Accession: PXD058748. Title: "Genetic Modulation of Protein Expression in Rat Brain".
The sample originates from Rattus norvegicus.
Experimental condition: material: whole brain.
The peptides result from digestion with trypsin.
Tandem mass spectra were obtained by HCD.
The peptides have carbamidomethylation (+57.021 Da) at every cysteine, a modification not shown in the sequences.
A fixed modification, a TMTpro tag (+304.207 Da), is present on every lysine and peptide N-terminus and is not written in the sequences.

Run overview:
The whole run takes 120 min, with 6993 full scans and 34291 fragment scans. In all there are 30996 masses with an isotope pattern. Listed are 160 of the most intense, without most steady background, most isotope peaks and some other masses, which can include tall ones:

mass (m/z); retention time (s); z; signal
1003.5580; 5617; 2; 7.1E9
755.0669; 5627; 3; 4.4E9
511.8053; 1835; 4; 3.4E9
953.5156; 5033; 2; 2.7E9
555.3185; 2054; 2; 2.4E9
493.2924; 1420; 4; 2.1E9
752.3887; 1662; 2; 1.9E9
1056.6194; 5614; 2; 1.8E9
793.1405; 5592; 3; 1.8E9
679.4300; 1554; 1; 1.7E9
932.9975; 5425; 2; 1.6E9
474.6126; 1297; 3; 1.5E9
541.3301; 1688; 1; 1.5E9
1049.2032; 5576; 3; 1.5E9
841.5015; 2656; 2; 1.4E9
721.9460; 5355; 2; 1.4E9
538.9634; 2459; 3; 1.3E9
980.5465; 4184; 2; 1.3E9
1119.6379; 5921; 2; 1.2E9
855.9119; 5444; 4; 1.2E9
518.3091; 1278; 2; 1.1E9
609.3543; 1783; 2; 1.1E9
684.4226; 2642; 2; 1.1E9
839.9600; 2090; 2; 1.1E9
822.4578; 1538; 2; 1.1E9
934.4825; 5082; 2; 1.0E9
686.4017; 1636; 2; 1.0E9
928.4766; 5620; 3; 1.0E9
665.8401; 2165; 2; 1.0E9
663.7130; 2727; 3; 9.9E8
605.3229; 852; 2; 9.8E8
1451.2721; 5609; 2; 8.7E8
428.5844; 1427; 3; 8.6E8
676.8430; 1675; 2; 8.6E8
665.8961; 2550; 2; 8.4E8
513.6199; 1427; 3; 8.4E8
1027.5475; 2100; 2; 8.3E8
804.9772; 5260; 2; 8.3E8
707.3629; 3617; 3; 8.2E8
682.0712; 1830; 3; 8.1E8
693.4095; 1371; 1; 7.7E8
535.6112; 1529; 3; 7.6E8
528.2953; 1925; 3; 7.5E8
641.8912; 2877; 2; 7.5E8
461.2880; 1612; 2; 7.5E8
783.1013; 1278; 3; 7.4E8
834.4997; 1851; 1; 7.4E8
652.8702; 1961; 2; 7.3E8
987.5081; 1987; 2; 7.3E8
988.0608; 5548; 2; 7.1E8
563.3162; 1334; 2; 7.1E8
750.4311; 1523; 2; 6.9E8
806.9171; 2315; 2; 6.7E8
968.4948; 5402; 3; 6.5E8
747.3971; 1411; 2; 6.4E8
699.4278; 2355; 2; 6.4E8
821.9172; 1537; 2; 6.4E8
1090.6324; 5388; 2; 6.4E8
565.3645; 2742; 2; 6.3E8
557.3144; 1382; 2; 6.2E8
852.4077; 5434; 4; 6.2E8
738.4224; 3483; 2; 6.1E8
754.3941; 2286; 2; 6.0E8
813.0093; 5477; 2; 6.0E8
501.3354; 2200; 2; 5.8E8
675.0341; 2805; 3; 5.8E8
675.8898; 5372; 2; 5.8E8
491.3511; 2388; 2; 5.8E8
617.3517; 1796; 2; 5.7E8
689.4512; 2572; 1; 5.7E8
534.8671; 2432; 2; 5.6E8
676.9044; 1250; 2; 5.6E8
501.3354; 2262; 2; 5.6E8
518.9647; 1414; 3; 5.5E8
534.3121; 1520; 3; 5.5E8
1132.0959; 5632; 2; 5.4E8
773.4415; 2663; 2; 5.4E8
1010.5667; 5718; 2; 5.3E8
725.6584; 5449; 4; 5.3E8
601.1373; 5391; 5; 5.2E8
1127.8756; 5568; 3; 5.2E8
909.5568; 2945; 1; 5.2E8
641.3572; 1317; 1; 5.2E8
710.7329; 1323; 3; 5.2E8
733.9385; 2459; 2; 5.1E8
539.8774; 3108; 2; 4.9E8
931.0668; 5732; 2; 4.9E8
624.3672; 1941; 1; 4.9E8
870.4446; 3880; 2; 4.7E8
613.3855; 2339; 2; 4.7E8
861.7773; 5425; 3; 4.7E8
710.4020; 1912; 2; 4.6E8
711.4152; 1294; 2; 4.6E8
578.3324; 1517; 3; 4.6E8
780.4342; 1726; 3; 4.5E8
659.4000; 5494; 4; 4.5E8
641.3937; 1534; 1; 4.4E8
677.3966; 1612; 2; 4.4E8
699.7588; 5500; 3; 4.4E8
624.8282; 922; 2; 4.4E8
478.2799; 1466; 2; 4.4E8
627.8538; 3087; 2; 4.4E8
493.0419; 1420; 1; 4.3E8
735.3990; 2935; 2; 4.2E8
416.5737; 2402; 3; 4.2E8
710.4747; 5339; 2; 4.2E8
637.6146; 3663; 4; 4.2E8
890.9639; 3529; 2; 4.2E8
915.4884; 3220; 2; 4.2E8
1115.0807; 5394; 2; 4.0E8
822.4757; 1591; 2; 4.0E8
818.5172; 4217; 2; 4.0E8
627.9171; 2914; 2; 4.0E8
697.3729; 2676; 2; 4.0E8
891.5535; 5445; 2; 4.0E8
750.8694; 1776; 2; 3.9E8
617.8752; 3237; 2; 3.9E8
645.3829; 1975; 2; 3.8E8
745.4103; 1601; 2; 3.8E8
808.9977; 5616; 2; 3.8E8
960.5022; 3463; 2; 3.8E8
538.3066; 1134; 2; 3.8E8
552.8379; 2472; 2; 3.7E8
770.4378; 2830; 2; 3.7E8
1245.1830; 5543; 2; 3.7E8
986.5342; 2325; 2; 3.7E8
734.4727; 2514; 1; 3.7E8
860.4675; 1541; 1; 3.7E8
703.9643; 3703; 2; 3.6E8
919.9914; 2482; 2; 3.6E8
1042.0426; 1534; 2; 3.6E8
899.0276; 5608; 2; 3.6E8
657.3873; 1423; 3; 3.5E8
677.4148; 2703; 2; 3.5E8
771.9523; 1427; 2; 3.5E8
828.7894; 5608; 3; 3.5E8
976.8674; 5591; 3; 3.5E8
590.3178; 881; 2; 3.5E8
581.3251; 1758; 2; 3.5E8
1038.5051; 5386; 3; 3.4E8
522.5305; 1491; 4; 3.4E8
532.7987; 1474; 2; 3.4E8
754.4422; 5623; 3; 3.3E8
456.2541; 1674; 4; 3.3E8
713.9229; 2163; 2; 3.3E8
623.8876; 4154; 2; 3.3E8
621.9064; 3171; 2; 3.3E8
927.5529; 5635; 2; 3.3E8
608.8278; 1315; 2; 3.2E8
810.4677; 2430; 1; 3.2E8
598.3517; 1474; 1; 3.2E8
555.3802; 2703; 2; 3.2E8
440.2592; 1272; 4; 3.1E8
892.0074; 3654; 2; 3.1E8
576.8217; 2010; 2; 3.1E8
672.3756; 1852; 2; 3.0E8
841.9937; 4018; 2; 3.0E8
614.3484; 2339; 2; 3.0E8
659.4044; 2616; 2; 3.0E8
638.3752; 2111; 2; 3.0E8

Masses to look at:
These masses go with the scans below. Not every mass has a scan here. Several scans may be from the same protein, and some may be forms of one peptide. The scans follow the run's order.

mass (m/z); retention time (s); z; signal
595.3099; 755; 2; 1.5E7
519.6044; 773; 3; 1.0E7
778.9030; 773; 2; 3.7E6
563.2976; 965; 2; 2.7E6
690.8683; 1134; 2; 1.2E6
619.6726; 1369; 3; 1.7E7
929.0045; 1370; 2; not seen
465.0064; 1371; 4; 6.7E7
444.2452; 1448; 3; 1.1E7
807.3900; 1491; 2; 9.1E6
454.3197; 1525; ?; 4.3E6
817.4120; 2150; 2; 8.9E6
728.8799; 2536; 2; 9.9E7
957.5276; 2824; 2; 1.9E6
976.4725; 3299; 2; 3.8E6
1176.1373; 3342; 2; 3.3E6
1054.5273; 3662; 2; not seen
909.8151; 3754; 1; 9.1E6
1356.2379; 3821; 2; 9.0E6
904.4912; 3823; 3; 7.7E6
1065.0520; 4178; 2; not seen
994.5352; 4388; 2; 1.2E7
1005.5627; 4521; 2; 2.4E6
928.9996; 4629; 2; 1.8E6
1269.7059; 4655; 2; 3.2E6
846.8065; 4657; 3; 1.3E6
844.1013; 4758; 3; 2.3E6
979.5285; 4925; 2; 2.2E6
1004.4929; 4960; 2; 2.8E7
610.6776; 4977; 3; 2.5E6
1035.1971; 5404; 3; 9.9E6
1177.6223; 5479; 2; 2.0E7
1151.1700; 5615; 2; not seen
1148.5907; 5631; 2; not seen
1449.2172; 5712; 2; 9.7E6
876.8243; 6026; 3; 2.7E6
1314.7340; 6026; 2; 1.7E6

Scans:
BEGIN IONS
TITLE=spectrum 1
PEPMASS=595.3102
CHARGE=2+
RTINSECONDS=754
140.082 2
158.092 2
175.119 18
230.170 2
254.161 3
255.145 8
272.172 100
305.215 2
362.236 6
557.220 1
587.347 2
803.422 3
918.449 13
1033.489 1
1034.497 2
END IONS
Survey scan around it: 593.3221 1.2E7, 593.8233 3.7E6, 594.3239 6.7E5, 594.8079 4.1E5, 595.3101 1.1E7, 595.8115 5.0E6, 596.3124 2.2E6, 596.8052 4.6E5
What it could be:
  GPQTDDPR (very high, 99%)
Peak identities:
| m/z | ion |
|---|---|
| 158.092 | y1-NH3 |
| 175.119 | y1 |
| 254.161 | y2-H2O |
| 255.145 | y2-NH3 |
| 272.172 | y2 |
| 305.215 | tag ion |
| 362.236 | b1 |
| 557.220 | internal PQTDD |
| 587.347 | b3 |
| 803.422 | b5 |
| 918.449 | b6 |

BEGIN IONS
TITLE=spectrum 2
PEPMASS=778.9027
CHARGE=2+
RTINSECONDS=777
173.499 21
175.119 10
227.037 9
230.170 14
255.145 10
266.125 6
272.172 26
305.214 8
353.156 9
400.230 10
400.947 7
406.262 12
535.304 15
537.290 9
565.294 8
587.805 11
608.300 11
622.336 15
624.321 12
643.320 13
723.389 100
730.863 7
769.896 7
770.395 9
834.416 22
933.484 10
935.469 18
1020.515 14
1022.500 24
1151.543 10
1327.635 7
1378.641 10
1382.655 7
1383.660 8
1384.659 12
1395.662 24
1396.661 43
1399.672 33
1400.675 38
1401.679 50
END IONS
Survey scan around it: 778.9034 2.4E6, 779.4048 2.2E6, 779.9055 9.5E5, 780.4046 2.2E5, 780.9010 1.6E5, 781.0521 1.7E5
What it could be:
  TESPDVSHQPR (very high, 99%)
Peak identities:
| m/z | ion |
|---|---|
| 175.119 | y1 |
| 255.145 | y2-NH3 |
| 266.125 | internal HQ |
| 272.172 | y2 |
| 305.214 | tag ion |
| 353.156 | internal SHQ |
| 400.230 | y3 |
| 406.262 | b1 |
| 535.304 | b2 |
| 537.290 | y4 |
| 622.336 | b3 |
| 624.321 | y5 |
| 643.320 | b9^2 |
| 723.389 | y6 |
| 769.896 | precursor-H2O^2 |
| 770.395 | precursor-NH3^2 |
| 834.416 | b5 |
| 933.484 | b6 |
| 935.469 | y8 |
| 1020.515 | b7 |
| 1022.500 | y9 |
| 1151.543 | y10 |

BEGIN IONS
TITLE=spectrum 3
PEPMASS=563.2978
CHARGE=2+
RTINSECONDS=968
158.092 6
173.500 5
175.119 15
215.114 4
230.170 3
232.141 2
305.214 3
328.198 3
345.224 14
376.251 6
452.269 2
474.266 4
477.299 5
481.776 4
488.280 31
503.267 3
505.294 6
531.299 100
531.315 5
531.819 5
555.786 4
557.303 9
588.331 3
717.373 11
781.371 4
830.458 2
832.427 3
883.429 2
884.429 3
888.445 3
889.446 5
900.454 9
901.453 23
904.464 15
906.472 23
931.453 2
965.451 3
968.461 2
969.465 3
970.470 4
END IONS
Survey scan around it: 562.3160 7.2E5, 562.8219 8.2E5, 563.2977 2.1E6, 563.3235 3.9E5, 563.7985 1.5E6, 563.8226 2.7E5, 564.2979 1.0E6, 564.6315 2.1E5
What it could be:
  AEM[+15.9949]EIGR (high, 85%)
  AEM[+15.9949]ELGR (very low, 10%)
Peak identities (first sequence):
| m/z | ion |
|---|---|
| 158.092 | y1-NH3 |
| 175.119 | y1 |
| 215.114 | y2-NH3 |
| 232.141 | y2 |
| 305.214 | tag ion |
| 328.198 | y3-NH3 |
| 345.224 | y3 |
| 376.251 | b1 |
| 474.266 | y4 |
| 477.299 | a2 |
| 505.294 | b2 |
| 531.299 | precursor-CH4SO^2 |
| 557.303 | y5-CH4SO |
| 588.331 | b3-CH4SO |
| 717.373 | b4-CH4SO |
| 781.371 | b4 |
| 830.458 | b5-CH4SO |

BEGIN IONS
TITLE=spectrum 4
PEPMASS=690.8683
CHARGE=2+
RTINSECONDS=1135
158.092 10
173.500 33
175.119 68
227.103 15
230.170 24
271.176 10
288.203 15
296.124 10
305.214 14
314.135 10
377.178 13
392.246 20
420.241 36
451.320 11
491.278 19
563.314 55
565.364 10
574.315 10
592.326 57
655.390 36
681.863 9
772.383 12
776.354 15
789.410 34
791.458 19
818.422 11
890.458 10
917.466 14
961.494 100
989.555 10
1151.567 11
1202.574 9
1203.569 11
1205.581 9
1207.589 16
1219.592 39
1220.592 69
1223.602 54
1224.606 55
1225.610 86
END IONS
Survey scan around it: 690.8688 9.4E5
What it could be:
  DATPESSTLR (very high, 99%)
Peak identities:
| m/z | ion |
|---|---|
| 158.092 | y1-NH3 |
| 175.119 | y1 |
| 227.103 | internal PE |
| 271.176 | y2-NH3 |
| 288.203 | y2 |
| 296.124 | internal PES-H2O |
| 305.214 | tag ion |
| 314.135 | internal PES |
| 392.246 | a1 |
| 420.241 | b1 |
| 491.278 | b2 |
| 563.314 | y5 |
| 574.315 | b3-H2O |
| 592.326 | b3 |
| 681.863 | precursor-H2O^2 |
| 772.383 | y7-NH3 |
| 789.410 | y7 |
| 818.422 | b5 |
| 890.458 | y8 |
| 961.494 | y9 |

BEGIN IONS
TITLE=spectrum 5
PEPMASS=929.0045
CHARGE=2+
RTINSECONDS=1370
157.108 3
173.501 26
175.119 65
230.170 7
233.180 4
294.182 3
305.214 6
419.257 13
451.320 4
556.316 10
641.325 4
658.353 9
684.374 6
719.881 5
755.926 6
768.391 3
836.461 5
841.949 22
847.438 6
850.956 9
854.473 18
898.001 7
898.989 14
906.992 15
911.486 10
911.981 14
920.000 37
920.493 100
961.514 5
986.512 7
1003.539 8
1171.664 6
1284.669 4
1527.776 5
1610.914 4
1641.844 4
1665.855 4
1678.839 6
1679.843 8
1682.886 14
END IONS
What it could be:
  NHQYRPVPTLGDR (very high, 99%)
Peak identities:
| m/z | ion |
|---|---|
| 157.108 | y1-H2O |
| 175.119 | y1 |
| 294.182 | internal PVP |
| 305.214 | tag ion |
| 419.257 | b1 |
| 556.316 | b2 |
| 641.325 | y6-NH3 |
| 658.353 | y6 |
| 684.374 | b3 |
| 719.881 | y12^2 |
| 755.926 | b10^2 |
| 836.461 | y8-H2O |
| 841.949 | b12^2 |
| 847.438 | b4 |
| 854.473 | y8 |
| 920.000 | precursor-H2O^2 |
| 920.493 | precursor-NH3^2 |
| 986.512 | b5-NH3 |
| 1003.539 | b5 |
| 1284.669 | y11-NH3 |
| 1665.855 | b12-NH3 |
| 1682.886 | b12 |

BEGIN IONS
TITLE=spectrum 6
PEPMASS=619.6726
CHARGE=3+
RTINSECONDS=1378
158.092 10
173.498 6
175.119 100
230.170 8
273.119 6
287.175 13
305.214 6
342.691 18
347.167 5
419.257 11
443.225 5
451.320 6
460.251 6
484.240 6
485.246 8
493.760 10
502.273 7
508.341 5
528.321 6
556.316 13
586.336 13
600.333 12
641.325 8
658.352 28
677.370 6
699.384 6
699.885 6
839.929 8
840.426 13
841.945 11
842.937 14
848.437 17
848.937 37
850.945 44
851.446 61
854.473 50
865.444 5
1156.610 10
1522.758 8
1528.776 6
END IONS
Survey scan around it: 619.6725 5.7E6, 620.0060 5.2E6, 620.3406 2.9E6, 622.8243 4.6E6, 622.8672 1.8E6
The same neutral mass as scan 5, at another charge and at about the same time. The peaks in common include that scan's b1, b2, b12^2, y1, y6 and y8.
What it could be:
  NHQYRPVPTLGDR (very high, 99%)
Peak identities:
| m/z | ion |
|---|---|
| 158.092 | y1-NH3 |
| 175.119 | y1 |
| 273.119 | y2-NH3 |
| 305.214 | tag ion |
| 342.691 | b3^2 |
| 347.167 | y3 |
| 419.257 | b1 |
| 443.225 | y4-NH3 |
| 460.251 | y4 |
| 484.240 | internal PTLGD |
| 493.760 | b5-NH3^2 |
| 502.273 | b5^2 |
| 528.321 | a2 |
| 556.316 | b2 |
| 600.333 | b7^2 |
| 641.325 | y6-NH3 |
| 658.352 | y6 |
| 699.384 | b9^2 |
| 699.885 | b9^2 13C |
| 841.945 | b12^2 |
| 854.473 | y8 |
| 1156.610 | y10-NH3 |

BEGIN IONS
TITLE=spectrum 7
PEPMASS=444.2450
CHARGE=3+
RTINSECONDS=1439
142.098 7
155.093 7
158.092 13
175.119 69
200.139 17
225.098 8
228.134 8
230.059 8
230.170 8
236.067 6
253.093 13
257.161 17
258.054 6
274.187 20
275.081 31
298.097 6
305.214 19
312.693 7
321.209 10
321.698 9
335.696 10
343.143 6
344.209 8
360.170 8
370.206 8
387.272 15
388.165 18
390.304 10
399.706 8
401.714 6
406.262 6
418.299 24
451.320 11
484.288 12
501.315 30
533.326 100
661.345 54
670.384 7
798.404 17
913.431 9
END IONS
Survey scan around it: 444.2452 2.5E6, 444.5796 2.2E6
What it could be:
  LDHCNIVR (very high, 99%)
Peak identities:
| m/z | ion |
|---|---|
| 158.092 | y1-NH3 |
| 175.119 | y1 |
| 200.139 | internal NI-CO |
| 225.098 | internal DH-CO |
| 228.134 | internal NI |
| 253.093 | internal DH |
| 257.161 | y2-NH3 |
| 274.187 | y2 |
| 275.081 | internal CN |
| 298.097 | internal HC |
| 305.214 | tag ion |
| 335.696 | b3^2 |
| 387.272 | y3 |
| 388.165 | internal CNI |
| 390.304 | a1 |
| 399.706 | y6^2 |
| 418.299 | b1 |
| 484.288 | y4-NH3 |
| 501.315 | y4 |
| 533.326 | b2 |
| 661.345 | y5 |
| 670.384 | b3 |
| 798.404 | y6 |
| 913.431 | y7 |

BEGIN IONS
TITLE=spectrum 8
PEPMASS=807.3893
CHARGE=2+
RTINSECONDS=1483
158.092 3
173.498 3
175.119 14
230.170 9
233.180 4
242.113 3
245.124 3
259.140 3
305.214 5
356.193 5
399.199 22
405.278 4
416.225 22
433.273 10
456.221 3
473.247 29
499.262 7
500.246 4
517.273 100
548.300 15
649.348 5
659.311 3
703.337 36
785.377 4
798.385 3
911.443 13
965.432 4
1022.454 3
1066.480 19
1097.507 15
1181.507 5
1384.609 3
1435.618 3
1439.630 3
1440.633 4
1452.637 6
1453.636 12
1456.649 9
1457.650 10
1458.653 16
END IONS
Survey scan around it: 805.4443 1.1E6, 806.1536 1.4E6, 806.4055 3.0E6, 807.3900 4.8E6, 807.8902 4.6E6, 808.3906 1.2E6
What it could be:
  QDTFDADTPGSR (very high, 99%)
Peak identities:
| m/z | ion |
|---|---|
| 158.092 | y1-NH3 |
| 175.119 | y1 |
| 242.113 | internal PGS |
| 245.124 | y2-NH3 |
| 305.214 | tag ion |
| 399.199 | y4-NH3 |
| 405.278 | a1 |
| 416.225 | y4 |
| 433.273 | b1 |
| 499.262 | y5-H2O |
| 500.246 | y5-NH3 |
| 517.273 | y5 |
| 548.300 | b2 |
| 649.348 | b3 |
| 703.337 | y7 |
| 798.385 | precursor-H2O^2 |
| 911.443 | b5 |
| 965.432 | y9 |
| 1066.480 | y10 |
| 1097.507 | b7 |
| 1181.507 | y11 |

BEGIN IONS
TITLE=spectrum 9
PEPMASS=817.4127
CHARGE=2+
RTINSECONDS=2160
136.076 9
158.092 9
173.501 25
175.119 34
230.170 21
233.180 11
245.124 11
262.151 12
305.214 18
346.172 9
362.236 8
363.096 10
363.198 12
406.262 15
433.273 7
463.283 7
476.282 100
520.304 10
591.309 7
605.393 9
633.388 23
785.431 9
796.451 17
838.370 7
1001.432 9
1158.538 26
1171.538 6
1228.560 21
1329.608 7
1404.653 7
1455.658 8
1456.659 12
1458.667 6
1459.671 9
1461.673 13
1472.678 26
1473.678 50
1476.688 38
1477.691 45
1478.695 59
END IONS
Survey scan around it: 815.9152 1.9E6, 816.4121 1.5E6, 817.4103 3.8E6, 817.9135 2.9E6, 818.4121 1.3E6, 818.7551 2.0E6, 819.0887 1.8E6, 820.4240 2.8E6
What it could be:
  TGGLYSCDITSR (very high, 99%)
Peak identities:
| m/z | ion |
|---|---|
| 136.076 | immonium Y |
| 158.092 | y1-NH3 |
| 175.119 | y1 |
| 245.124 | y2-NH3 |
| 262.151 | y2 |
| 305.214 | tag ion |
| 346.172 | y3-NH3 |
| 363.096 | internal SCD |
| 363.198 | y3 |
| 406.262 | b1 |
| 463.283 | b2 |
| 476.282 | y4 |
| 520.304 | b3 |
| 591.309 | y5 |
| 605.393 | a4 |
| 633.388 | b4 |
| 796.451 | b5 |
| 838.370 | y7 |
| 1001.432 | y8 |
| 1158.538 | b8 |
| 1171.538 | y10 |
| 1228.560 | y11 |

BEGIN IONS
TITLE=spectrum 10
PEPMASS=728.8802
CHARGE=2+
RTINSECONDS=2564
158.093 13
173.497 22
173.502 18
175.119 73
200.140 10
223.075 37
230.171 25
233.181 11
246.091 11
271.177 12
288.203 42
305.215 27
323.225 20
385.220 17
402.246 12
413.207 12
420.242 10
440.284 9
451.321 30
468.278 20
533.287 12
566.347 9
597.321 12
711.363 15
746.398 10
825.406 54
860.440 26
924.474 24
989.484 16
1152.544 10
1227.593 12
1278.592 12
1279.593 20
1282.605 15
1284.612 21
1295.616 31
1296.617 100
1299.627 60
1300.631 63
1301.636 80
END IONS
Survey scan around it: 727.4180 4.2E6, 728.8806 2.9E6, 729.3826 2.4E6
What it could be:
  YENNVMNIR (very high, 99%)
Peak identities:
| m/z | ion |
|---|---|
| 158.093 | y1-NH3 |
| 175.119 | y1 |
| 271.177 | y2-NH3 |
| 288.203 | y2 |
| 305.215 | tag ion |
| 385.220 | y3-NH3 |
| 402.246 | y3 |
| 440.284 | a1 |
| 468.278 | b1 |
| 533.287 | y4 |
| 597.321 | b2 |
| 711.363 | b3 |
| 746.398 | y6 |
| 825.406 | b4 |
| 860.440 | y7 |
| 924.474 | b5 |
| 989.484 | y8 |

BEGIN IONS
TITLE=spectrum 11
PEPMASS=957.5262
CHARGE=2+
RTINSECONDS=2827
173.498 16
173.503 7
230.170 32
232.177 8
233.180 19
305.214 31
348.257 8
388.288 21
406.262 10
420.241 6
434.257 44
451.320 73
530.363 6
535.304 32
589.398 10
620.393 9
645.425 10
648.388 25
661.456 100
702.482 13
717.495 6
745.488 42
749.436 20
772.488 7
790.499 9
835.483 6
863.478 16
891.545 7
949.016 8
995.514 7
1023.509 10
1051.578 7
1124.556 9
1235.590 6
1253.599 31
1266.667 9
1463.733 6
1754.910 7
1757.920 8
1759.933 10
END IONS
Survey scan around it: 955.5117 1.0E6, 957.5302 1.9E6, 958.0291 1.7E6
What it could be:
  ETLTNCTEPLK (very high, 99%)
Peak identities:
| m/z | ion |
|---|---|
| 305.214 | tag ion |
| 406.262 | a1 |
| 434.257 | b1 |
| 451.320 | y1 |
| 535.304 | b2 |
| 620.393 | a3 |
| 648.388 | b3 |
| 661.456 | y3 |
| 749.436 | b4 |
| 772.488 | y4-H2O |
| 790.499 | y4 |
| 835.483 | a5 |
| 863.478 | b5 |
| 891.545 | y5 |
| 949.016 | precursor-NH3^2 |
| 995.514 | a6 |
| 1023.509 | b6 |
| 1051.578 | y6 |
| 1124.556 | b7 |
| 1235.590 | b8-H2O |
| 1253.599 | b8 |
| 1266.667 | y8 |
| 1463.733 | b10 |

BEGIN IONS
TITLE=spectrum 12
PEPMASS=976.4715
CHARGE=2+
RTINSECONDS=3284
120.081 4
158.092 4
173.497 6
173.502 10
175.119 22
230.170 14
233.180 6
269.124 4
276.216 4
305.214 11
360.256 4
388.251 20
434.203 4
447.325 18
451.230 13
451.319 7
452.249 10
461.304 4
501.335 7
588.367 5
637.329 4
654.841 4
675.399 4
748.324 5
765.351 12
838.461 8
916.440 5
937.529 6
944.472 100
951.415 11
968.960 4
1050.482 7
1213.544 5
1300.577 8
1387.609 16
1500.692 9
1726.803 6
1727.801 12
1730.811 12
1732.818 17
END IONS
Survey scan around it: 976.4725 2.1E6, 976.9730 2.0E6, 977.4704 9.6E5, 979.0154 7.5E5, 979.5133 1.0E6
What it could be:
  M[+15.9949]ISSYVGENAEFER (very high, 99%)
Peak identities:
| m/z | ion |
|---|---|
| 120.081 | immonium F |
| 158.092 | y1-NH3 |
| 175.119 | y1 |
| 305.214 | tag ion |
| 434.203 | y3-NH3 |
| 451.230 | y3 |
| 452.249 | b1 |
| 501.335 | b2-CH4SO |
| 588.367 | b3-CH4SO |
| 675.399 | b4-CH4SO |
| 748.324 | y6-NH3 |
| 765.351 | y6 |
| 838.461 | b5-CH4SO |
| 937.529 | b6-CH4SO |
| 944.472 | precursor-CH4SO^2 |
| 951.415 | y8 |
| 1050.482 | y9 |
| 1213.544 | y10 |
| 1300.577 | y11 |
| 1387.609 | y12 |
| 1500.692 | y13 |

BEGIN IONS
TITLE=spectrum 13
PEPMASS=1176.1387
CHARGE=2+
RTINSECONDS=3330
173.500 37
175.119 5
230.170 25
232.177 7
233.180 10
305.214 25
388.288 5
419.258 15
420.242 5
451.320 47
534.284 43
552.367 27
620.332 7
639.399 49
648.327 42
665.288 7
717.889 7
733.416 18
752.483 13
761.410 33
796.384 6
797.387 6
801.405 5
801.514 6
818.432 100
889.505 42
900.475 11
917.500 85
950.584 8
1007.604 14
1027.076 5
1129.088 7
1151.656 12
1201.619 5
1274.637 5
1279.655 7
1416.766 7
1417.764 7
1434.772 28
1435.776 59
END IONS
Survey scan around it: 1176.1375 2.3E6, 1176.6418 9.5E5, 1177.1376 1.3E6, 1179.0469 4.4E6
What it could be:
  NDNLGVPGEGSGPTLSTK (very high, 99%)
Peak identities:
| m/z | ion |
|---|---|
| 305.214 | tag ion |
| 419.258 | b1 |
| 451.320 | y1 |
| 534.284 | b2 |
| 552.367 | y2 |
| 620.332 | a3 |
| 639.399 | y3 |
| 648.327 | b3 |
| 717.889 | y12^2 |
| 733.416 | a4 |
| 752.483 | y4 |
| 761.410 | b4 |
| 801.405 | b5-NH3 |
| 818.432 | b5 |
| 889.505 | a6 |
| 900.475 | b6-NH3 |
| 917.500 | b6 |
| 950.584 | y6 |
| 1007.604 | y7 |
| 1151.656 | y9 |
| 1416.766 | y12-H2O |
| 1417.764 | y12-H2O 13C |
| 1434.772 | y12 |

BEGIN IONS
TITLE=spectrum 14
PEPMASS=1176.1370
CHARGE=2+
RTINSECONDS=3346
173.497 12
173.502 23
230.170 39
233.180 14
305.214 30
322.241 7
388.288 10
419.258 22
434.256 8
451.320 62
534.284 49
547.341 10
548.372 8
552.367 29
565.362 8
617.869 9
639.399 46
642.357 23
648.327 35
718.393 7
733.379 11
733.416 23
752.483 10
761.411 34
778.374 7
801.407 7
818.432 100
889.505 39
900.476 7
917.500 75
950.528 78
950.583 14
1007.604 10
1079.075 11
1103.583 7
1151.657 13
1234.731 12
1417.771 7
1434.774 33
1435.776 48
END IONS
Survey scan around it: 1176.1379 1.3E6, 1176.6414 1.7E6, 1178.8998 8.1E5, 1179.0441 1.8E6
Same precursor as scan 13 and at about the same time. Shared peaks include that scan's y1, y2, y3, y4, y6, y7, y9 and y12.
What it could be:
  NDNLGVPGEGSGPTLSTK (very high, 99%)
Peak identities:
| m/z | ion |
|---|---|
| 305.214 | tag ion |
| 419.258 | b1 |
| 451.320 | y1 |
| 534.284 | b2 |
| 552.367 | y2 |
| 639.399 | y3 |
| 648.327 | b3 |
| 733.416 | a4 |
| 752.483 | y4 |
| 761.411 | b4 |
| 801.407 | b5-NH3 |
| 818.432 | b5 |
| 889.505 | a6 |
| 900.476 | b6-NH3 |
| 917.500 | b6 |
| 950.583 | y6 |
| 1007.604 | y7 |
| 1151.657 | y9 |
| 1434.774 | y12 |
| 1435.776 | y12 13C |

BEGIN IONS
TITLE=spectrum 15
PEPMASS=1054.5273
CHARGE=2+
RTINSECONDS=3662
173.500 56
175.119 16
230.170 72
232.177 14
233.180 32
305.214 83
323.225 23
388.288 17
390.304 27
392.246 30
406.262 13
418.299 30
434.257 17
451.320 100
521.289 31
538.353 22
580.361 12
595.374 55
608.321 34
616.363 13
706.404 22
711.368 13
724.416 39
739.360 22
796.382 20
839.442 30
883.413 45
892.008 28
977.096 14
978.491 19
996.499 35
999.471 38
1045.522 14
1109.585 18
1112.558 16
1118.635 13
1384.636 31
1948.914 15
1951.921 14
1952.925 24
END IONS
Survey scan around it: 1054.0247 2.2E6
What it could be:
  SESMGSLLCDEGSK (very high, 99%)
Peak identities:
| m/z | ion |
|---|---|
| 305.214 | tag ion |
| 392.246 | b1 |
| 451.320 | y1 |
| 521.289 | b2 |
| 538.353 | y2 |
| 595.374 | y3 |
| 608.321 | b3 |
| 706.404 | y4-H2O |
| 711.368 | a4 |
| 724.416 | y4 |
| 739.360 | b4 |
| 796.382 | b5 |
| 839.442 | y5 |
| 883.413 | b6 |
| 978.491 | b7-H2O |
| 996.499 | b7 |
| 999.471 | y6 |
| 1045.522 | precursor-H2O^2 |
| 1109.585 | b8 |
| 1112.558 | y7 |
| 1384.636 | b10 |

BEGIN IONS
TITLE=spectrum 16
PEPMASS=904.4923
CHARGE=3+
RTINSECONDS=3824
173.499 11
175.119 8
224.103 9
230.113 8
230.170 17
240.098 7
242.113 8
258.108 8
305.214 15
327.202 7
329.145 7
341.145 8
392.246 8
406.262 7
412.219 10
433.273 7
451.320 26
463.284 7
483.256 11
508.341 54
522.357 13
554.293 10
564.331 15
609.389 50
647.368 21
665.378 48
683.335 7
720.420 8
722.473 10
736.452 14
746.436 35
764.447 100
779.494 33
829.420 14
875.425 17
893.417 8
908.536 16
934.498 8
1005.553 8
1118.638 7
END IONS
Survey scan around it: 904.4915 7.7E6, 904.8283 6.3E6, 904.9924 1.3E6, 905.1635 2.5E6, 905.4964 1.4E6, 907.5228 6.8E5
What it could be:
  SATTVPSGLGAAEQTQEGLTGK (very high, 99%)
Peak identities:
| m/z | ion |
|---|---|
| 224.103 | internal PSG-H2O |
| 230.113 | internal QT |
| 240.098 | internal EQ-H2O |
| 242.113 | internal PSG |
| 258.108 | internal EQ |
| 305.214 | tag ion |
| 329.145 | internal AEQ |
| 392.246 | b1 |
| 412.219 | internal PSGLG |
| 451.320 | y1 |
| 463.284 | b2 |
| 483.256 | internal PSGLGA |
| 508.341 | y2 |
| 564.331 | b3 |
| 609.389 | y3 |
| 647.368 | b4-H2O |
| 665.378 | b4 |
| 722.473 | y4 |
| 736.452 | a5 |
| 746.436 | b5-H2O |
| 764.447 | b5 |
| 779.494 | y5 |
| 908.536 | y6 |
| 1005.553 | b8 |
| 1118.638 | b9 |

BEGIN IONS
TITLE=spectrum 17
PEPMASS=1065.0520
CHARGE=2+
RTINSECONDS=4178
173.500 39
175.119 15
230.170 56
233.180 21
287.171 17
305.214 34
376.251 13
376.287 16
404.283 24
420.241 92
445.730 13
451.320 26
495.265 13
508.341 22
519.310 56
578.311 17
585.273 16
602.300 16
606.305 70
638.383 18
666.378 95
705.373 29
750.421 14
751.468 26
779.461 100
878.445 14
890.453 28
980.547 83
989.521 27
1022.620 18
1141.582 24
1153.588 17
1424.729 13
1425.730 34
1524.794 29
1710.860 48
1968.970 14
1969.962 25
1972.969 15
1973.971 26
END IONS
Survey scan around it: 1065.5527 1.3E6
What it could be:
  DGEVGGAVYVYINQQGR (very high, 99%)
Peak identities:
| m/z | ion |
|---|---|
| 175.119 | y1 |
| 305.214 | tag ion |
| 420.241 | b1 |
| 578.311 | a3 |
| 585.273 | y5-NH3 |
| 602.300 | y5 |
| 606.305 | b3 |
| 705.373 | b4 |
| 878.445 | y7 |
| 890.453 | b7 |
| 989.521 | b8 |
| 1424.729 | y13 |

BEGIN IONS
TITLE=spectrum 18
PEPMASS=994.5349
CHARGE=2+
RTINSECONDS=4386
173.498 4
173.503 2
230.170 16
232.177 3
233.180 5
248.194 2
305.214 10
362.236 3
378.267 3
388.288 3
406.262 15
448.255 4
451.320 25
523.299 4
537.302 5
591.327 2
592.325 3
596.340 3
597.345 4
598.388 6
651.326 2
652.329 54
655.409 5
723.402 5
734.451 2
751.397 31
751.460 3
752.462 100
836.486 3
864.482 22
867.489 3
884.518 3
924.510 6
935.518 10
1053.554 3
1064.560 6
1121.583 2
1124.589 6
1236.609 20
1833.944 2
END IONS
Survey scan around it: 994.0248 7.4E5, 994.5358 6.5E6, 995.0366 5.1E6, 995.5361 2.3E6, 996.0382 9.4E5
What it could be:
  TMDVIAEGDPGFK (very high, 99%)
Peak identities:
| m/z | ion |
|---|---|
| 305.214 | tag ion |
| 378.267 | a1 |
| 406.262 | b1 |
| 451.320 | y1 |
| 537.302 | b2 |
| 598.388 | y2 |
| 652.329 | b3 |
| 655.409 | y3 |
| 723.402 | a4 |
| 734.451 | y4-H2O |
| 751.397 | b4 |
| 752.462 | y4 |
| 836.486 | a5 |
| 864.482 | b5 |
| 867.489 | y5 |
| 924.510 | y6 |
| 935.518 | b6 |
| 1053.554 | y7 |
| 1064.560 | b7 |
| 1121.583 | b8 |
| 1124.589 | y8 |
| 1236.609 | b9 |

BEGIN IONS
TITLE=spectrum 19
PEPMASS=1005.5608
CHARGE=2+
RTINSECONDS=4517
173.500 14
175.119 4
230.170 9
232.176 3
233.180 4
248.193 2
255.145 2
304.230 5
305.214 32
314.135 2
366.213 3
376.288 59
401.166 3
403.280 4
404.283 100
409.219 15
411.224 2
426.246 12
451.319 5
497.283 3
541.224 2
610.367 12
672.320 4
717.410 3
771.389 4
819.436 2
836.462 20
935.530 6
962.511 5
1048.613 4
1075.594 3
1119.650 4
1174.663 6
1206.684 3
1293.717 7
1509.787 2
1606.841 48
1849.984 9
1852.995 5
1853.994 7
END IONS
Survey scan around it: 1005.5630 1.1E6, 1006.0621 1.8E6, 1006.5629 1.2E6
What it could be:
  VPSESSALVPELAPGPR (very high, 99%)
Peak identities:
| m/z | ion |
|---|---|
| 175.119 | y1 |
| 255.145 | y2-NH3 |
| 305.214 | tag ion |
| 314.135 | internal PSE |
| 376.288 | a1 |
| 401.166 | internal PSES |
| 404.283 | b1 |
| 409.219 | y4-NH3 |
| 411.224 | internal PELA |
| 426.246 | y4 |
| 497.283 | y5 |
| 610.367 | y6 |
| 717.410 | b4 |
| 819.436 | y8-NH3 |
| 836.462 | y8 |
| 935.530 | y9 |
| 962.511 | b7 |
| 1048.613 | y10 |
| 1075.594 | b8 |
| 1119.650 | y11 |
| 1174.663 | b9 |
| 1206.684 | y12 |
| 1293.717 | y13 |
| 1509.787 | y15 |
| 1606.841 | y16 |

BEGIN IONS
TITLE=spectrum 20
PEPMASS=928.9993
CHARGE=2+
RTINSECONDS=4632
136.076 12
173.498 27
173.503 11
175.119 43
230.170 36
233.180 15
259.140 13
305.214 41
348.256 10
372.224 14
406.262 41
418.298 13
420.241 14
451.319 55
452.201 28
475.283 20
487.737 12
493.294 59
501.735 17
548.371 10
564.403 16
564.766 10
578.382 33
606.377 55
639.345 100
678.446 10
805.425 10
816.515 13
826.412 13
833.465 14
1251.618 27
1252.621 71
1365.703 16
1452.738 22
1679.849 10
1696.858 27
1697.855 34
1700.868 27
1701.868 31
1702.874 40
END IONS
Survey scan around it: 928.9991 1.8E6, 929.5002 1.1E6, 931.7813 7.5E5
What it could be:
  TSLPISEADSYLTR (high, 90%)
Peak identities:
| m/z | ion |
|---|---|
| 136.076 | immonium Y |
| 175.119 | y1 |
| 259.140 | y2-NH3 |
| 305.214 | tag ion |
| 372.224 | y3-NH3 |
| 406.262 | b1 |
| 475.283 | b2-H2O |
| 493.294 | b2 |
| 578.382 | a3 |
| 606.377 | b3 |
| 639.345 | y5 |
| 816.515 | b5 |
| 1251.618 | y11 |

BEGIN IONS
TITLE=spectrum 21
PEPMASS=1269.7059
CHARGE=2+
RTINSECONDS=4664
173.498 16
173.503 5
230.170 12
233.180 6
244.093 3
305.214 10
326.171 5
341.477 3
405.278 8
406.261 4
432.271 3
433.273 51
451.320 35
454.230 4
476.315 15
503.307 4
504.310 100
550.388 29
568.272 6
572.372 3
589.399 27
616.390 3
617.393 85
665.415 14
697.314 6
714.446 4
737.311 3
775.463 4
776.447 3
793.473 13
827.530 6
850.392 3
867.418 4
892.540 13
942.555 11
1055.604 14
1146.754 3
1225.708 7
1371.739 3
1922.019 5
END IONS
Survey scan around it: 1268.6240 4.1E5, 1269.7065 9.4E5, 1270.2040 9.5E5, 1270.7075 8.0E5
What it could be:
  QAIPLDQNEGIYVQDVK (very high, 99%)
Peak identities:
| m/z | ion |
|---|---|
| 244.093 | internal DQ |
| 305.214 | tag ion |
| 326.171 | internal PLD |
| 405.278 | a1 |
| 433.273 | b1 |
| 451.320 | y1 |
| 454.230 | internal PLDQ |
| 476.315 | a2 |
| 504.310 | b2 |
| 550.388 | y2 |
| 568.272 | internal PLDQN |
| 589.399 | a3 |
| 617.393 | b3 |
| 665.415 | y3 |
| 697.314 | internal PLDQNE |
| 714.446 | b4 |
| 775.463 | y4-H2O |
| 776.447 | y4-NH3 |
| 793.473 | y4 |
| 827.530 | b5 |
| 892.540 | y5 |
| 942.555 | b6 |
| 1055.604 | y6 |
| 1225.708 | y8 |
| 1922.019 | y14 |

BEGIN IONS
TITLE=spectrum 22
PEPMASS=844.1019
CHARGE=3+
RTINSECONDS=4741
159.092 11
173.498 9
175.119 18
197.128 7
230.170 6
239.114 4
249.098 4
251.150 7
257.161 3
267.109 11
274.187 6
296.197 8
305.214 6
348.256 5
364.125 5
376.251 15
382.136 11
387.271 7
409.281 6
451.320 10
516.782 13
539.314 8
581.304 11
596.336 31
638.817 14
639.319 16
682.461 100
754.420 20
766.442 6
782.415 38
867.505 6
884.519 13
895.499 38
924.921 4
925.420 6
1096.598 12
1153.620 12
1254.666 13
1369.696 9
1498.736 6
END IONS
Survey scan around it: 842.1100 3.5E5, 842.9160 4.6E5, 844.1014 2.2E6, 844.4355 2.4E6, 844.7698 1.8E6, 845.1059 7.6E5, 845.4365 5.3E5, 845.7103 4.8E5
What it could be:
  AYGWLHEDTGPDSDPVVIVR (very high, 99%)
Peak identities:
| m/z | ion |
|---|---|
| 159.092 | immonium W |
| 175.119 | y1 |
| 197.128 | internal PV |
| 239.114 | internal HE-CO |
| 249.098 | internal HE-H2O |
| 251.150 | internal LH |
| 257.161 | y2-NH3 |
| 267.109 | internal HE |
| 274.187 | y2 |
| 296.197 | internal PVV |
| 305.214 | tag ion |
| 348.256 | a1 |
| 364.125 | internal HED-H2O |
| 376.251 | b1 |
| 382.136 | internal HED |
| 387.271 | y3 |
| 409.281 | internal PVVI |
| 516.782 | b6^2 |
| 539.314 | b2 |
| 581.304 | b7^2 |
| 596.336 | b3 |
| 638.817 | b8^2 |
| 639.319 | b8^2 13C |
| 682.461 | y6 |
| 754.420 | a4 |
| 782.415 | b4 |
| 867.505 | a5 |
| 884.519 | y8 |
| 895.499 | b5 |
| 924.921 | b14^2 |
| 925.420 | b14^2 13C |
| 1096.598 | y10 |
| 1153.620 | y11 |
| 1254.666 | y12 |
| 1369.696 | y13 |
| 1498.736 | y14 |

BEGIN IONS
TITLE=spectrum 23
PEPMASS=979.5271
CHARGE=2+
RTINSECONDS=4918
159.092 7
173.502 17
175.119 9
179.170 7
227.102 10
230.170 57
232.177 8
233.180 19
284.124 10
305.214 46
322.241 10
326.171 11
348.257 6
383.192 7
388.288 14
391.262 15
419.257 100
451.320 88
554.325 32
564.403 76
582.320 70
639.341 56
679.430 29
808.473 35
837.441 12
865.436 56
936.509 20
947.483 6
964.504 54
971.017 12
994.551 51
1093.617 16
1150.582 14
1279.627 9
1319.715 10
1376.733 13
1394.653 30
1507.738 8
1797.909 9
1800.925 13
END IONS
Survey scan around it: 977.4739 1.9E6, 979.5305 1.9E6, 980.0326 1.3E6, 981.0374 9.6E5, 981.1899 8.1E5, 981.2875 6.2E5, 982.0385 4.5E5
What it could be:
  NYGPEVWEDIK (very high, 99%)
Peak identities:
| m/z | ion |
|---|---|
| 159.092 | immonium W |
| 227.102 | internal PE |
| 284.124 | internal GPE |
| 305.214 | tag ion |
| 326.171 | internal PEV |
| 383.192 | internal GPEV |
| 391.262 | a1 |
| 419.257 | b1 |
| 451.320 | y1 |
| 554.325 | a2 |
| 564.403 | y2 |
| 582.320 | b2 |
| 639.341 | b3 |
| 679.430 | y3 |
| 808.473 | y4 |
| 837.441 | a5 |
| 865.436 | b5 |
| 936.509 | a6 |
| 947.483 | b6-NH3 |
| 964.504 | b6 |
| 971.017 | precursor-NH3^2 |
| 994.551 | y5 |
| 1093.617 | y6 |
| 1150.582 | b7 |
| 1279.627 | b8 |
| 1319.715 | y8 |
| 1376.733 | y9 |
| 1394.653 | b9 |
| 1507.738 | b10 |

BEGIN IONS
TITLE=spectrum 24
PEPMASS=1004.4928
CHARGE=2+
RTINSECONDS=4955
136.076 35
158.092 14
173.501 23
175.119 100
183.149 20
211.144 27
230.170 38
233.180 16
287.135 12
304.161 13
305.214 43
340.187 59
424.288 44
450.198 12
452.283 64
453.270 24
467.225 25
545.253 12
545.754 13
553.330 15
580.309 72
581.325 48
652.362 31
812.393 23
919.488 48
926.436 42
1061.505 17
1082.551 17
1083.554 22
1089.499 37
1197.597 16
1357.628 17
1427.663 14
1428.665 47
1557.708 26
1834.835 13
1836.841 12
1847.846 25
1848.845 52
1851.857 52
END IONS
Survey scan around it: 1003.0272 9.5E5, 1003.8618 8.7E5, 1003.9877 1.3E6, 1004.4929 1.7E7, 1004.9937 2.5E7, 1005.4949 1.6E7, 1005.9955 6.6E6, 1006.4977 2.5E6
What it could be:
  FEACNYPLELYER (very high, 99%)
Peak identities:
| m/z | ion |
|---|---|
| 136.076 | immonium Y |
| 158.092 | y1-NH3 |
| 175.119 | y1 |
| 183.149 | internal PL-CO |
| 211.144 | internal PL |
| 287.135 | y2-NH3 |
| 304.161 | y2 |
| 305.214 | tag ion |
| 340.187 | internal PLE |
| 424.288 | a1 |
| 450.198 | y3-NH3 |
| 452.283 | b1 |
| 453.270 | internal PLEL |
| 467.225 | y3 |
| 553.330 | a2 |
| 580.309 | y4 |
| 581.325 | b2 |
| 652.362 | b3 |
| 812.393 | b4 |
| 919.488 | y7 |
| 926.436 | b5 |
| 1061.505 | a6 |
| 1082.551 | y8 |
| 1083.554 | y8 13C |
| 1089.499 | b6 |
| 1427.663 | y11 |

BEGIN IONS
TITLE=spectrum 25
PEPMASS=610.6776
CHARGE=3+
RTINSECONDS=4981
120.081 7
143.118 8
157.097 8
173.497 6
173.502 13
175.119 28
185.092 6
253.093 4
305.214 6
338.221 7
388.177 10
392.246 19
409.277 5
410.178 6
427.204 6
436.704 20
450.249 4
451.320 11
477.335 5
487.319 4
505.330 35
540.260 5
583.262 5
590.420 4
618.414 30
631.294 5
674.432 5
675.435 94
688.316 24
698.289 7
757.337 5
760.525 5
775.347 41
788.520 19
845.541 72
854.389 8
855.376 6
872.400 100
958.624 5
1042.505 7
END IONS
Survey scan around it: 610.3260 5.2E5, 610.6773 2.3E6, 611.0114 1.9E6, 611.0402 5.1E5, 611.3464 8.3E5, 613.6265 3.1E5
What it could be:
  SLLGLGLPSGGFHDR (very high, 99%)
Peak identities:
| m/z | ion |
|---|---|
| 120.081 | immonium F |
| 157.097 | internal PS-CO |
| 175.119 | y1 |
| 185.092 | internal PS |
| 253.093 | internal HD |
| 305.214 | tag ion |
| 388.177 | y7^2 |
| 392.246 | b1 |
| 410.178 | y3-NH3 |
| 427.204 | y3 |
| 436.704 | y8^2 |
| 477.335 | a2 |
| 487.319 | b2-H2O |
| 505.330 | b2 |
| 583.262 | internal PSGGFH |
| 590.420 | a3 |
| 618.414 | b3 |
| 631.294 | y5 |
| 675.435 | b4 |
| 688.316 | y6 |
| 757.337 | y7-H2O |
| 760.525 | a5 |
| 775.347 | y7 |
| 788.520 | b5 |
| 845.541 | b6 |
| 854.389 | y8-H2O |
| 855.376 | y8-NH3 |
| 872.400 | y8 |
| 958.624 | b7 |
| 1042.505 | y10 |

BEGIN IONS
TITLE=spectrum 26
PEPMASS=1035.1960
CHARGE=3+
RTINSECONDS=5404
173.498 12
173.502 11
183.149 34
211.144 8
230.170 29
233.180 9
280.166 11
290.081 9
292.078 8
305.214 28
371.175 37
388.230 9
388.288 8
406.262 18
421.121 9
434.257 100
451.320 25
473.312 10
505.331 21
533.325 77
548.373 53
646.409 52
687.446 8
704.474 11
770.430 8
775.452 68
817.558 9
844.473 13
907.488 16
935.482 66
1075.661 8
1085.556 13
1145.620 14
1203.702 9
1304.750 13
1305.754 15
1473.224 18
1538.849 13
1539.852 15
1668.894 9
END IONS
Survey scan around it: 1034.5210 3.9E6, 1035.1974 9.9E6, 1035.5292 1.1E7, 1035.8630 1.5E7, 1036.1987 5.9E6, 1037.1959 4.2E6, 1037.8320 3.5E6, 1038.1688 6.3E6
What it could be:
  EVLECPICMESFTEEQLRPK (very high, 99%)
Peak identities:
| m/z | ion |
|---|---|
| 183.149 | internal PI-CO |
| 211.144 | internal PI |
| 290.081 | internal EC |
| 292.078 | internal CM |
| 305.214 | tag ion |
| 371.175 | internal CPI |
| 406.262 | a1 |
| 421.121 | internal CME |
| 434.257 | b1 |
| 451.320 | y1 |
| 473.312 | y5^2 |
| 505.331 | a2 |
| 533.325 | b2 |
| 548.373 | y2 |
| 646.409 | b3 |
| 687.446 | y3-NH3 |
| 704.474 | y3 |
| 775.452 | b4 |
| 817.558 | y4 |
| 907.488 | a5 |
| 935.482 | b5 |
| 1145.620 | b7 |
| 1203.702 | y7 |
| 1304.750 | y8 |
| 1305.754 | y8 13C |
| 1538.849 | y10 |
| 1539.852 | y10 13C |

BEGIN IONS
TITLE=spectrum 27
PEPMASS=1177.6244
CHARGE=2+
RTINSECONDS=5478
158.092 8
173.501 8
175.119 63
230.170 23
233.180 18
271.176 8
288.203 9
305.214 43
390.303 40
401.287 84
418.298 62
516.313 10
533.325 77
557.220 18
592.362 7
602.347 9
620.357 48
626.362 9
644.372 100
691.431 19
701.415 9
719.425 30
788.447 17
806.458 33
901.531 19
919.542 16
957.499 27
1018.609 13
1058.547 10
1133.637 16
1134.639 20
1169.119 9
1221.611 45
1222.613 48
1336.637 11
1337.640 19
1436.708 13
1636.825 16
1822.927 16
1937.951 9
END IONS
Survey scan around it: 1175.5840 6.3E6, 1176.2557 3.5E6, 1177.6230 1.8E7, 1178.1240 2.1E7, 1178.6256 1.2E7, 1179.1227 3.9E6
What it could be:
  IDSVSLVDYTPTDQDLLR (very high, 99%)
Peak identities:
| m/z | ion |
|---|---|
| 158.092 | y1-NH3 |
| 175.119 | y1 |
| 271.176 | y2-NH3 |
| 288.203 | y2 |
| 305.214 | tag ion |
| 390.303 | a1 |
| 401.287 | y3 |
| 418.298 | b1 |
| 516.313 | y4 |
| 533.325 | b2 |
| 557.220 | internal PTDQD |
| 592.362 | a3 |
| 602.347 | b3-H2O |
| 620.357 | b3 |
| 626.362 | y5-H2O |
| 644.372 | y5 |
| 691.431 | a4 |
| 701.415 | b4-H2O |
| 719.425 | b4 |
| 788.447 | b5-H2O |
| 806.458 | b5 |
| 901.531 | b6-H2O |
| 919.542 | b6 |
| 957.499 | y8 |
| 1018.609 | b7 |
| 1058.547 | y9 |
| 1133.637 | b8 |
| 1134.639 | b8 13C |
| 1169.119 | precursor-NH3^2 |
| 1221.611 | y10 |
| 1222.613 | y10 13C |
| 1336.637 | y11 |

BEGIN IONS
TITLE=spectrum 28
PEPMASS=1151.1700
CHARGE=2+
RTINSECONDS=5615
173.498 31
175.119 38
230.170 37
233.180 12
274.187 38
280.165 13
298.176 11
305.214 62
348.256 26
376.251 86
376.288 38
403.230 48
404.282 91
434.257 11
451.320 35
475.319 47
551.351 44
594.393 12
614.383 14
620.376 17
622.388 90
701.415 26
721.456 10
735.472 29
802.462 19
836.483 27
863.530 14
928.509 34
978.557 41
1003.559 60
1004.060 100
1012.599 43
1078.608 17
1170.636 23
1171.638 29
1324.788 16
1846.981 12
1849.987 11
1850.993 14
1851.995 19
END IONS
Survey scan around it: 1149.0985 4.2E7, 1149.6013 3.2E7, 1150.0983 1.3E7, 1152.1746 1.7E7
What it could be:
  VFAIQDPTLPLTSYK (very high, 99%)
Peak identities:
| m/z | ion |
|---|---|
| 305.214 | tag ion |
| 376.288 | a1 |
| 404.282 | b1 |
| 451.320 | y1 |
| 551.351 | b2 |
| 594.393 | a3 |
| 614.383 | y2 |
| 622.388 | b3 |
| 701.415 | y3 |
| 735.472 | b4 |
| 802.462 | y4 |
| 863.530 | b5 |
| 978.557 | b6 |
| 1012.599 | y6 |

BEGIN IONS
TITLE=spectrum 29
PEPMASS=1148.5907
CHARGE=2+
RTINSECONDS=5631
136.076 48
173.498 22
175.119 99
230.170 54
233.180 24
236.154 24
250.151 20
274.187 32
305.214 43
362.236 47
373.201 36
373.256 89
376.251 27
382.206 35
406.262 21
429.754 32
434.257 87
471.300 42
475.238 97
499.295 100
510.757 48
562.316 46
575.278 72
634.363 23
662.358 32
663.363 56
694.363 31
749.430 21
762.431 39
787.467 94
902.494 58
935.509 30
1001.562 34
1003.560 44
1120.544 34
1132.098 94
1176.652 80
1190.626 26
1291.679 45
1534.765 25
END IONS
What it could be:
  EQTVQDDLQWYQALVR (high, 90%)
Peak identities:
| m/z | ion |
|---|---|
| 136.076 | immonium Y |
| 175.119 | y1 |
| 274.187 | y2 |
| 305.214 | tag ion |
| 406.262 | a1 |
| 434.257 | b1 |
| 562.316 | b2 |
| 663.363 | b3 |
| 749.430 | y6 |
| 762.431 | b4 |
| 935.509 | y7 |
| 1120.544 | b7 |
| 1176.652 | y9 |
| 1291.679 | y10 |
| 1534.765 | y12 |

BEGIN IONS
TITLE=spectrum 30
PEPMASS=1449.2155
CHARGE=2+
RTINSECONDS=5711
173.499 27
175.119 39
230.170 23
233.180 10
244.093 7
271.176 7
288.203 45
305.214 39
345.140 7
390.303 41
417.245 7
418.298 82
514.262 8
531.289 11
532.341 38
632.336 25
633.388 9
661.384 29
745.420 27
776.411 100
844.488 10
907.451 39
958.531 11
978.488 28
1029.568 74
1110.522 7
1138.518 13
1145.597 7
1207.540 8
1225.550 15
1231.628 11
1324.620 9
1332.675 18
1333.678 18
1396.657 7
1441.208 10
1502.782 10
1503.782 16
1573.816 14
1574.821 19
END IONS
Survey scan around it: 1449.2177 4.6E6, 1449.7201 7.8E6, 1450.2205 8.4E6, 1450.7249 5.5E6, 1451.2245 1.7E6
What it could be:
  LNEDMACSVAGITSDANVLTNELR (very high, 99%)
Peak identities:
| m/z | ion |
|---|---|
| 175.119 | y1 |
| 244.093 | internal NE |
| 271.176 | y2-NH3 |
| 288.203 | y2 |
| 305.214 | tag ion |
| 345.140 | internal TNE |
| 390.303 | a1 |
| 417.245 | y3 |
| 418.298 | b1 |
| 514.262 | y4-NH3 |
| 531.289 | y4 |
| 532.341 | b2 |
| 632.336 | y5 |
| 633.388 | a3 |
| 661.384 | b3 |
| 745.420 | y6 |
| 776.411 | b4 |
| 844.488 | y7 |
| 907.451 | b5 |
| 958.531 | y8 |
| 978.488 | b6 |
| 1029.568 | y9 |
| 1110.522 | y21-NH3^2 |
| 1138.518 | b7 |
| 1207.540 | b8-H2O |
| 1225.550 | b8 |
| 1231.628 | y11 |
| 1324.620 | b9 |
| 1332.675 | y12 |
| 1333.678 | y12 13C |
| 1502.782 | y14 |
| 1503.782 | y14 13C |
| 1573.816 | y15 |
| 1574.821 | y15 13C |

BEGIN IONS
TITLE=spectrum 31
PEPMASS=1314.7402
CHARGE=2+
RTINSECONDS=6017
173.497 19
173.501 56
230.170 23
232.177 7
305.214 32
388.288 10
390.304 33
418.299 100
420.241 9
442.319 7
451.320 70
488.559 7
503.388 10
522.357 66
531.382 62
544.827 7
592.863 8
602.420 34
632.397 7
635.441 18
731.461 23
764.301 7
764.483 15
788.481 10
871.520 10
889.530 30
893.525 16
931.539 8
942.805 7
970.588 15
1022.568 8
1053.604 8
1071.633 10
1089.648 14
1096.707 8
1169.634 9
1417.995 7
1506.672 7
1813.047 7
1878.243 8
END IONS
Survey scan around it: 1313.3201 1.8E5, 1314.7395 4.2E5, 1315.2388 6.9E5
What it could be:
  LIAEGTVTLQEFEEEIAK (very high, 99%)
Peak identities:
| m/z | ion |
|---|---|
| 305.214 | tag ion |
| 390.304 | a1 |
| 418.299 | b1 |
| 451.320 | y1 |
| 503.388 | a2 |
| 522.357 | y2 |
| 531.382 | b2 |
| 602.420 | b3 |
| 635.441 | y3 |
| 731.461 | b4 |
| 764.483 | y4 |
| 788.481 | b5 |
| 871.520 | b6-H2O |
| 889.530 | b6 |
| 893.525 | y5 |
| 970.588 | b7-H2O |
| 1022.568 | y6 |
| 1071.633 | b8-H2O |
| 1089.648 | b8 |
| 1169.634 | y7 |

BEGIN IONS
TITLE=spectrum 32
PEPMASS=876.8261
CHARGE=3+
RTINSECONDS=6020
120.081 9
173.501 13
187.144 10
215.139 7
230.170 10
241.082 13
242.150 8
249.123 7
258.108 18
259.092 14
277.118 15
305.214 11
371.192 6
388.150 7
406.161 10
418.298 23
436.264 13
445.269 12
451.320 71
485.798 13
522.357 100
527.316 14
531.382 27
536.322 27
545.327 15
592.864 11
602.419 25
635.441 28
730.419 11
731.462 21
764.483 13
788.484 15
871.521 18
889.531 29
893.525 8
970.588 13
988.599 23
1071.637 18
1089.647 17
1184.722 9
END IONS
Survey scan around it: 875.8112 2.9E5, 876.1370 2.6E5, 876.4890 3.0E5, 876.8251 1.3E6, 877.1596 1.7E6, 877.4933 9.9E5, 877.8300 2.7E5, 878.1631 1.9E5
The same neutral mass as scan 31, at another charge and at about the same time. The peaks in common include that scan's b5, b6, b8, y1, y2, y3, y4 and y5.
What it could be:
  LIAEGTVTLQEFEEEIAK (very high, 99%)
Peak identities:
| m/z | ion |
|---|---|
| 120.081 | immonium F |
| 187.144 | internal TL-CO |
| 215.139 | internal TL |
| 241.082 | internal EE-H2O |
| 242.150 | internal LQ |
| 249.123 | internal EF-CO |
| 258.108 | internal QE |
| 259.092 | internal EE |
| 277.118 | internal EF |
| 305.214 | tag ion |
| 371.192 | internal LQE |
| 388.150 | internal EFE-H2O |
| 406.161 | internal EFE |
| 418.298 | b1 |
| 451.320 | y1 |
| 522.357 | y2 |
| 531.382 | b2 |
| 602.419 | b3 |
| 635.441 | y3 |
| 731.462 | b4 |
| 764.483 | y4 |
| 788.484 | b5 |
| 871.521 | b6-H2O |
| 889.531 | b6 |
| 893.525 | y5 |
| 970.588 | b7-H2O |
| 988.599 | b7 |
| 1071.637 | b8-H2O |
| 1089.647 | b8 |
| 1184.722 | b9-H2O |

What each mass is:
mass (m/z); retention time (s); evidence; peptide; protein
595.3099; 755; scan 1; GPQTDDPR; Prkcg
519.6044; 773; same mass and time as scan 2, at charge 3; TESPDVSHQPR; Fam114a2
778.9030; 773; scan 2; TESPDVSHQPR; Fam114a2
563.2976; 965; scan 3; AEM[+15.9949]EIGR; Gpm6b
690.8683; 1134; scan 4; DATPESSTLR; Fhod3
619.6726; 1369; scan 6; NHQYRPVPTLGDR; Gpm6b
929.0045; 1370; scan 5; NHQYRPVPTLGDR; Gpm6b
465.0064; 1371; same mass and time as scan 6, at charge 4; NHQYRPVPTLGDR; Gpm6b
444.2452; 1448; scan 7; LDHCNIVR; Gsk3a (or a close relative)
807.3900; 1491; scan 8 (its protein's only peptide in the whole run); QDTFDADTPGSR; Cacnb1 (rests on one peptide)
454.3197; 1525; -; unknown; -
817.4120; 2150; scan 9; TGGLYSCDITSR; Itga6
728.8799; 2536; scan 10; YENNVMNIR; Ppp3ca (or a close relative)
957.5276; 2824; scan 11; ETLTNCTEPLK; Nelfb
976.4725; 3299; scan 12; M[+15.9949]ISSYVGENAEFER; Oxct1
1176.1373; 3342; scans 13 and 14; NDNLGVPGEGSGPTLSTK; Nacad
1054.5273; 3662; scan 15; SESMGSLLCDEGSK; Sorbs2
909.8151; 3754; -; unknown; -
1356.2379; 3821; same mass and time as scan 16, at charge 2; SATTVPSGLGAAEQTQEGLTGK; a variant or close relative of Bsn
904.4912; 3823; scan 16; SATTVPSGLGAAEQTQEGLTGK; a variant or close relative of Bsn
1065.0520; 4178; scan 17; DGEVGGAVYVYINQQGR; Itga6
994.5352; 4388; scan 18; TMDVIAEGDPGFK; Fam114a2
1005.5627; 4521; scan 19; VPSESSALVPELAPGPR; Nacad
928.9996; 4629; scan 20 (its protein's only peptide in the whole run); TSLPISEADSYLTR; Sema4f (rests on one peptide)
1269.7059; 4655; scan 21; QAIPLDQNEGIYVQDVK; Mvp
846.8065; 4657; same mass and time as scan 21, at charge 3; QAIPLDQNEGIYVQDVK; Mvp
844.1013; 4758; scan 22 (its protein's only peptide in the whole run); AYGWLHEDTGPDSDPVVIVR; Nwd2 (rests on one peptide)
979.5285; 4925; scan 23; NYGPEVWEDIK; Gucy1b1
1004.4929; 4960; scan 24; FEACNYPLELYER; Prkcg
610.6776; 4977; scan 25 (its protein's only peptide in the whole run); SLLGLGLPSGGFHDR; Arap1 (rests on one peptide)
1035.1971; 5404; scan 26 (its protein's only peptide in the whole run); EVLECPICMESFTEEQLRPK; Trim32 (rests on one peptide)
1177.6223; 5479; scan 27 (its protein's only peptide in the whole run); IDSVSLVDYTPTDQDLLR; Gnal (rests on one peptide)
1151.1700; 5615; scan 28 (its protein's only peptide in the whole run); VFAIQDPTLPLTSYK; Pik3r4 (rests on one peptide)
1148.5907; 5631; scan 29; EQTVQDDLQWYQALVR; Gpr158
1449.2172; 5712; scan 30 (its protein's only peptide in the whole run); LNEDMACSVAGITSDANVLTNELR; Psma4 (rests on one peptide)
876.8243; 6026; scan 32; LIAEGTVTLQEFEEEIAK; Ogdhl
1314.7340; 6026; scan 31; LIAEGTVTLQEFEEEIAK; Ogdhl

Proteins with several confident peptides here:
- Scans 1 and 24: 2 peptides of Protein kinase C gamma type (Prkcg, P63319). These scans cover residues 91-98 and 302-314 of its 697 residues.
- Scans 2 and 18: 2 peptides of Family with sequence similarity 114, member A2 (Fam114a2, A0ABK0LAK6). These scans cover residues 182-194 and 487-497 of its 499 residues.
- Scans 3, 5 and 6: 2 peptides of Glycoprotein m6b (Gpm6b, A0A0G2JZB8). These scans cover residues 25-31 and 41-53 of its 328 residues.
- Scans 9 and 17: 2 peptides of Integrin subunit alpha 6 (Itga6, A0ABK0LL92). These scans cover residues 80-91 and 383-399 of its 1129 residues.
- Scans 13, 14 and 19: 2 peptides of NAC alpha domain containing (Nacad, A0ABK0L8A8). These scans cover residues 1131-1148 and 1595-1611 of its 1670 residues.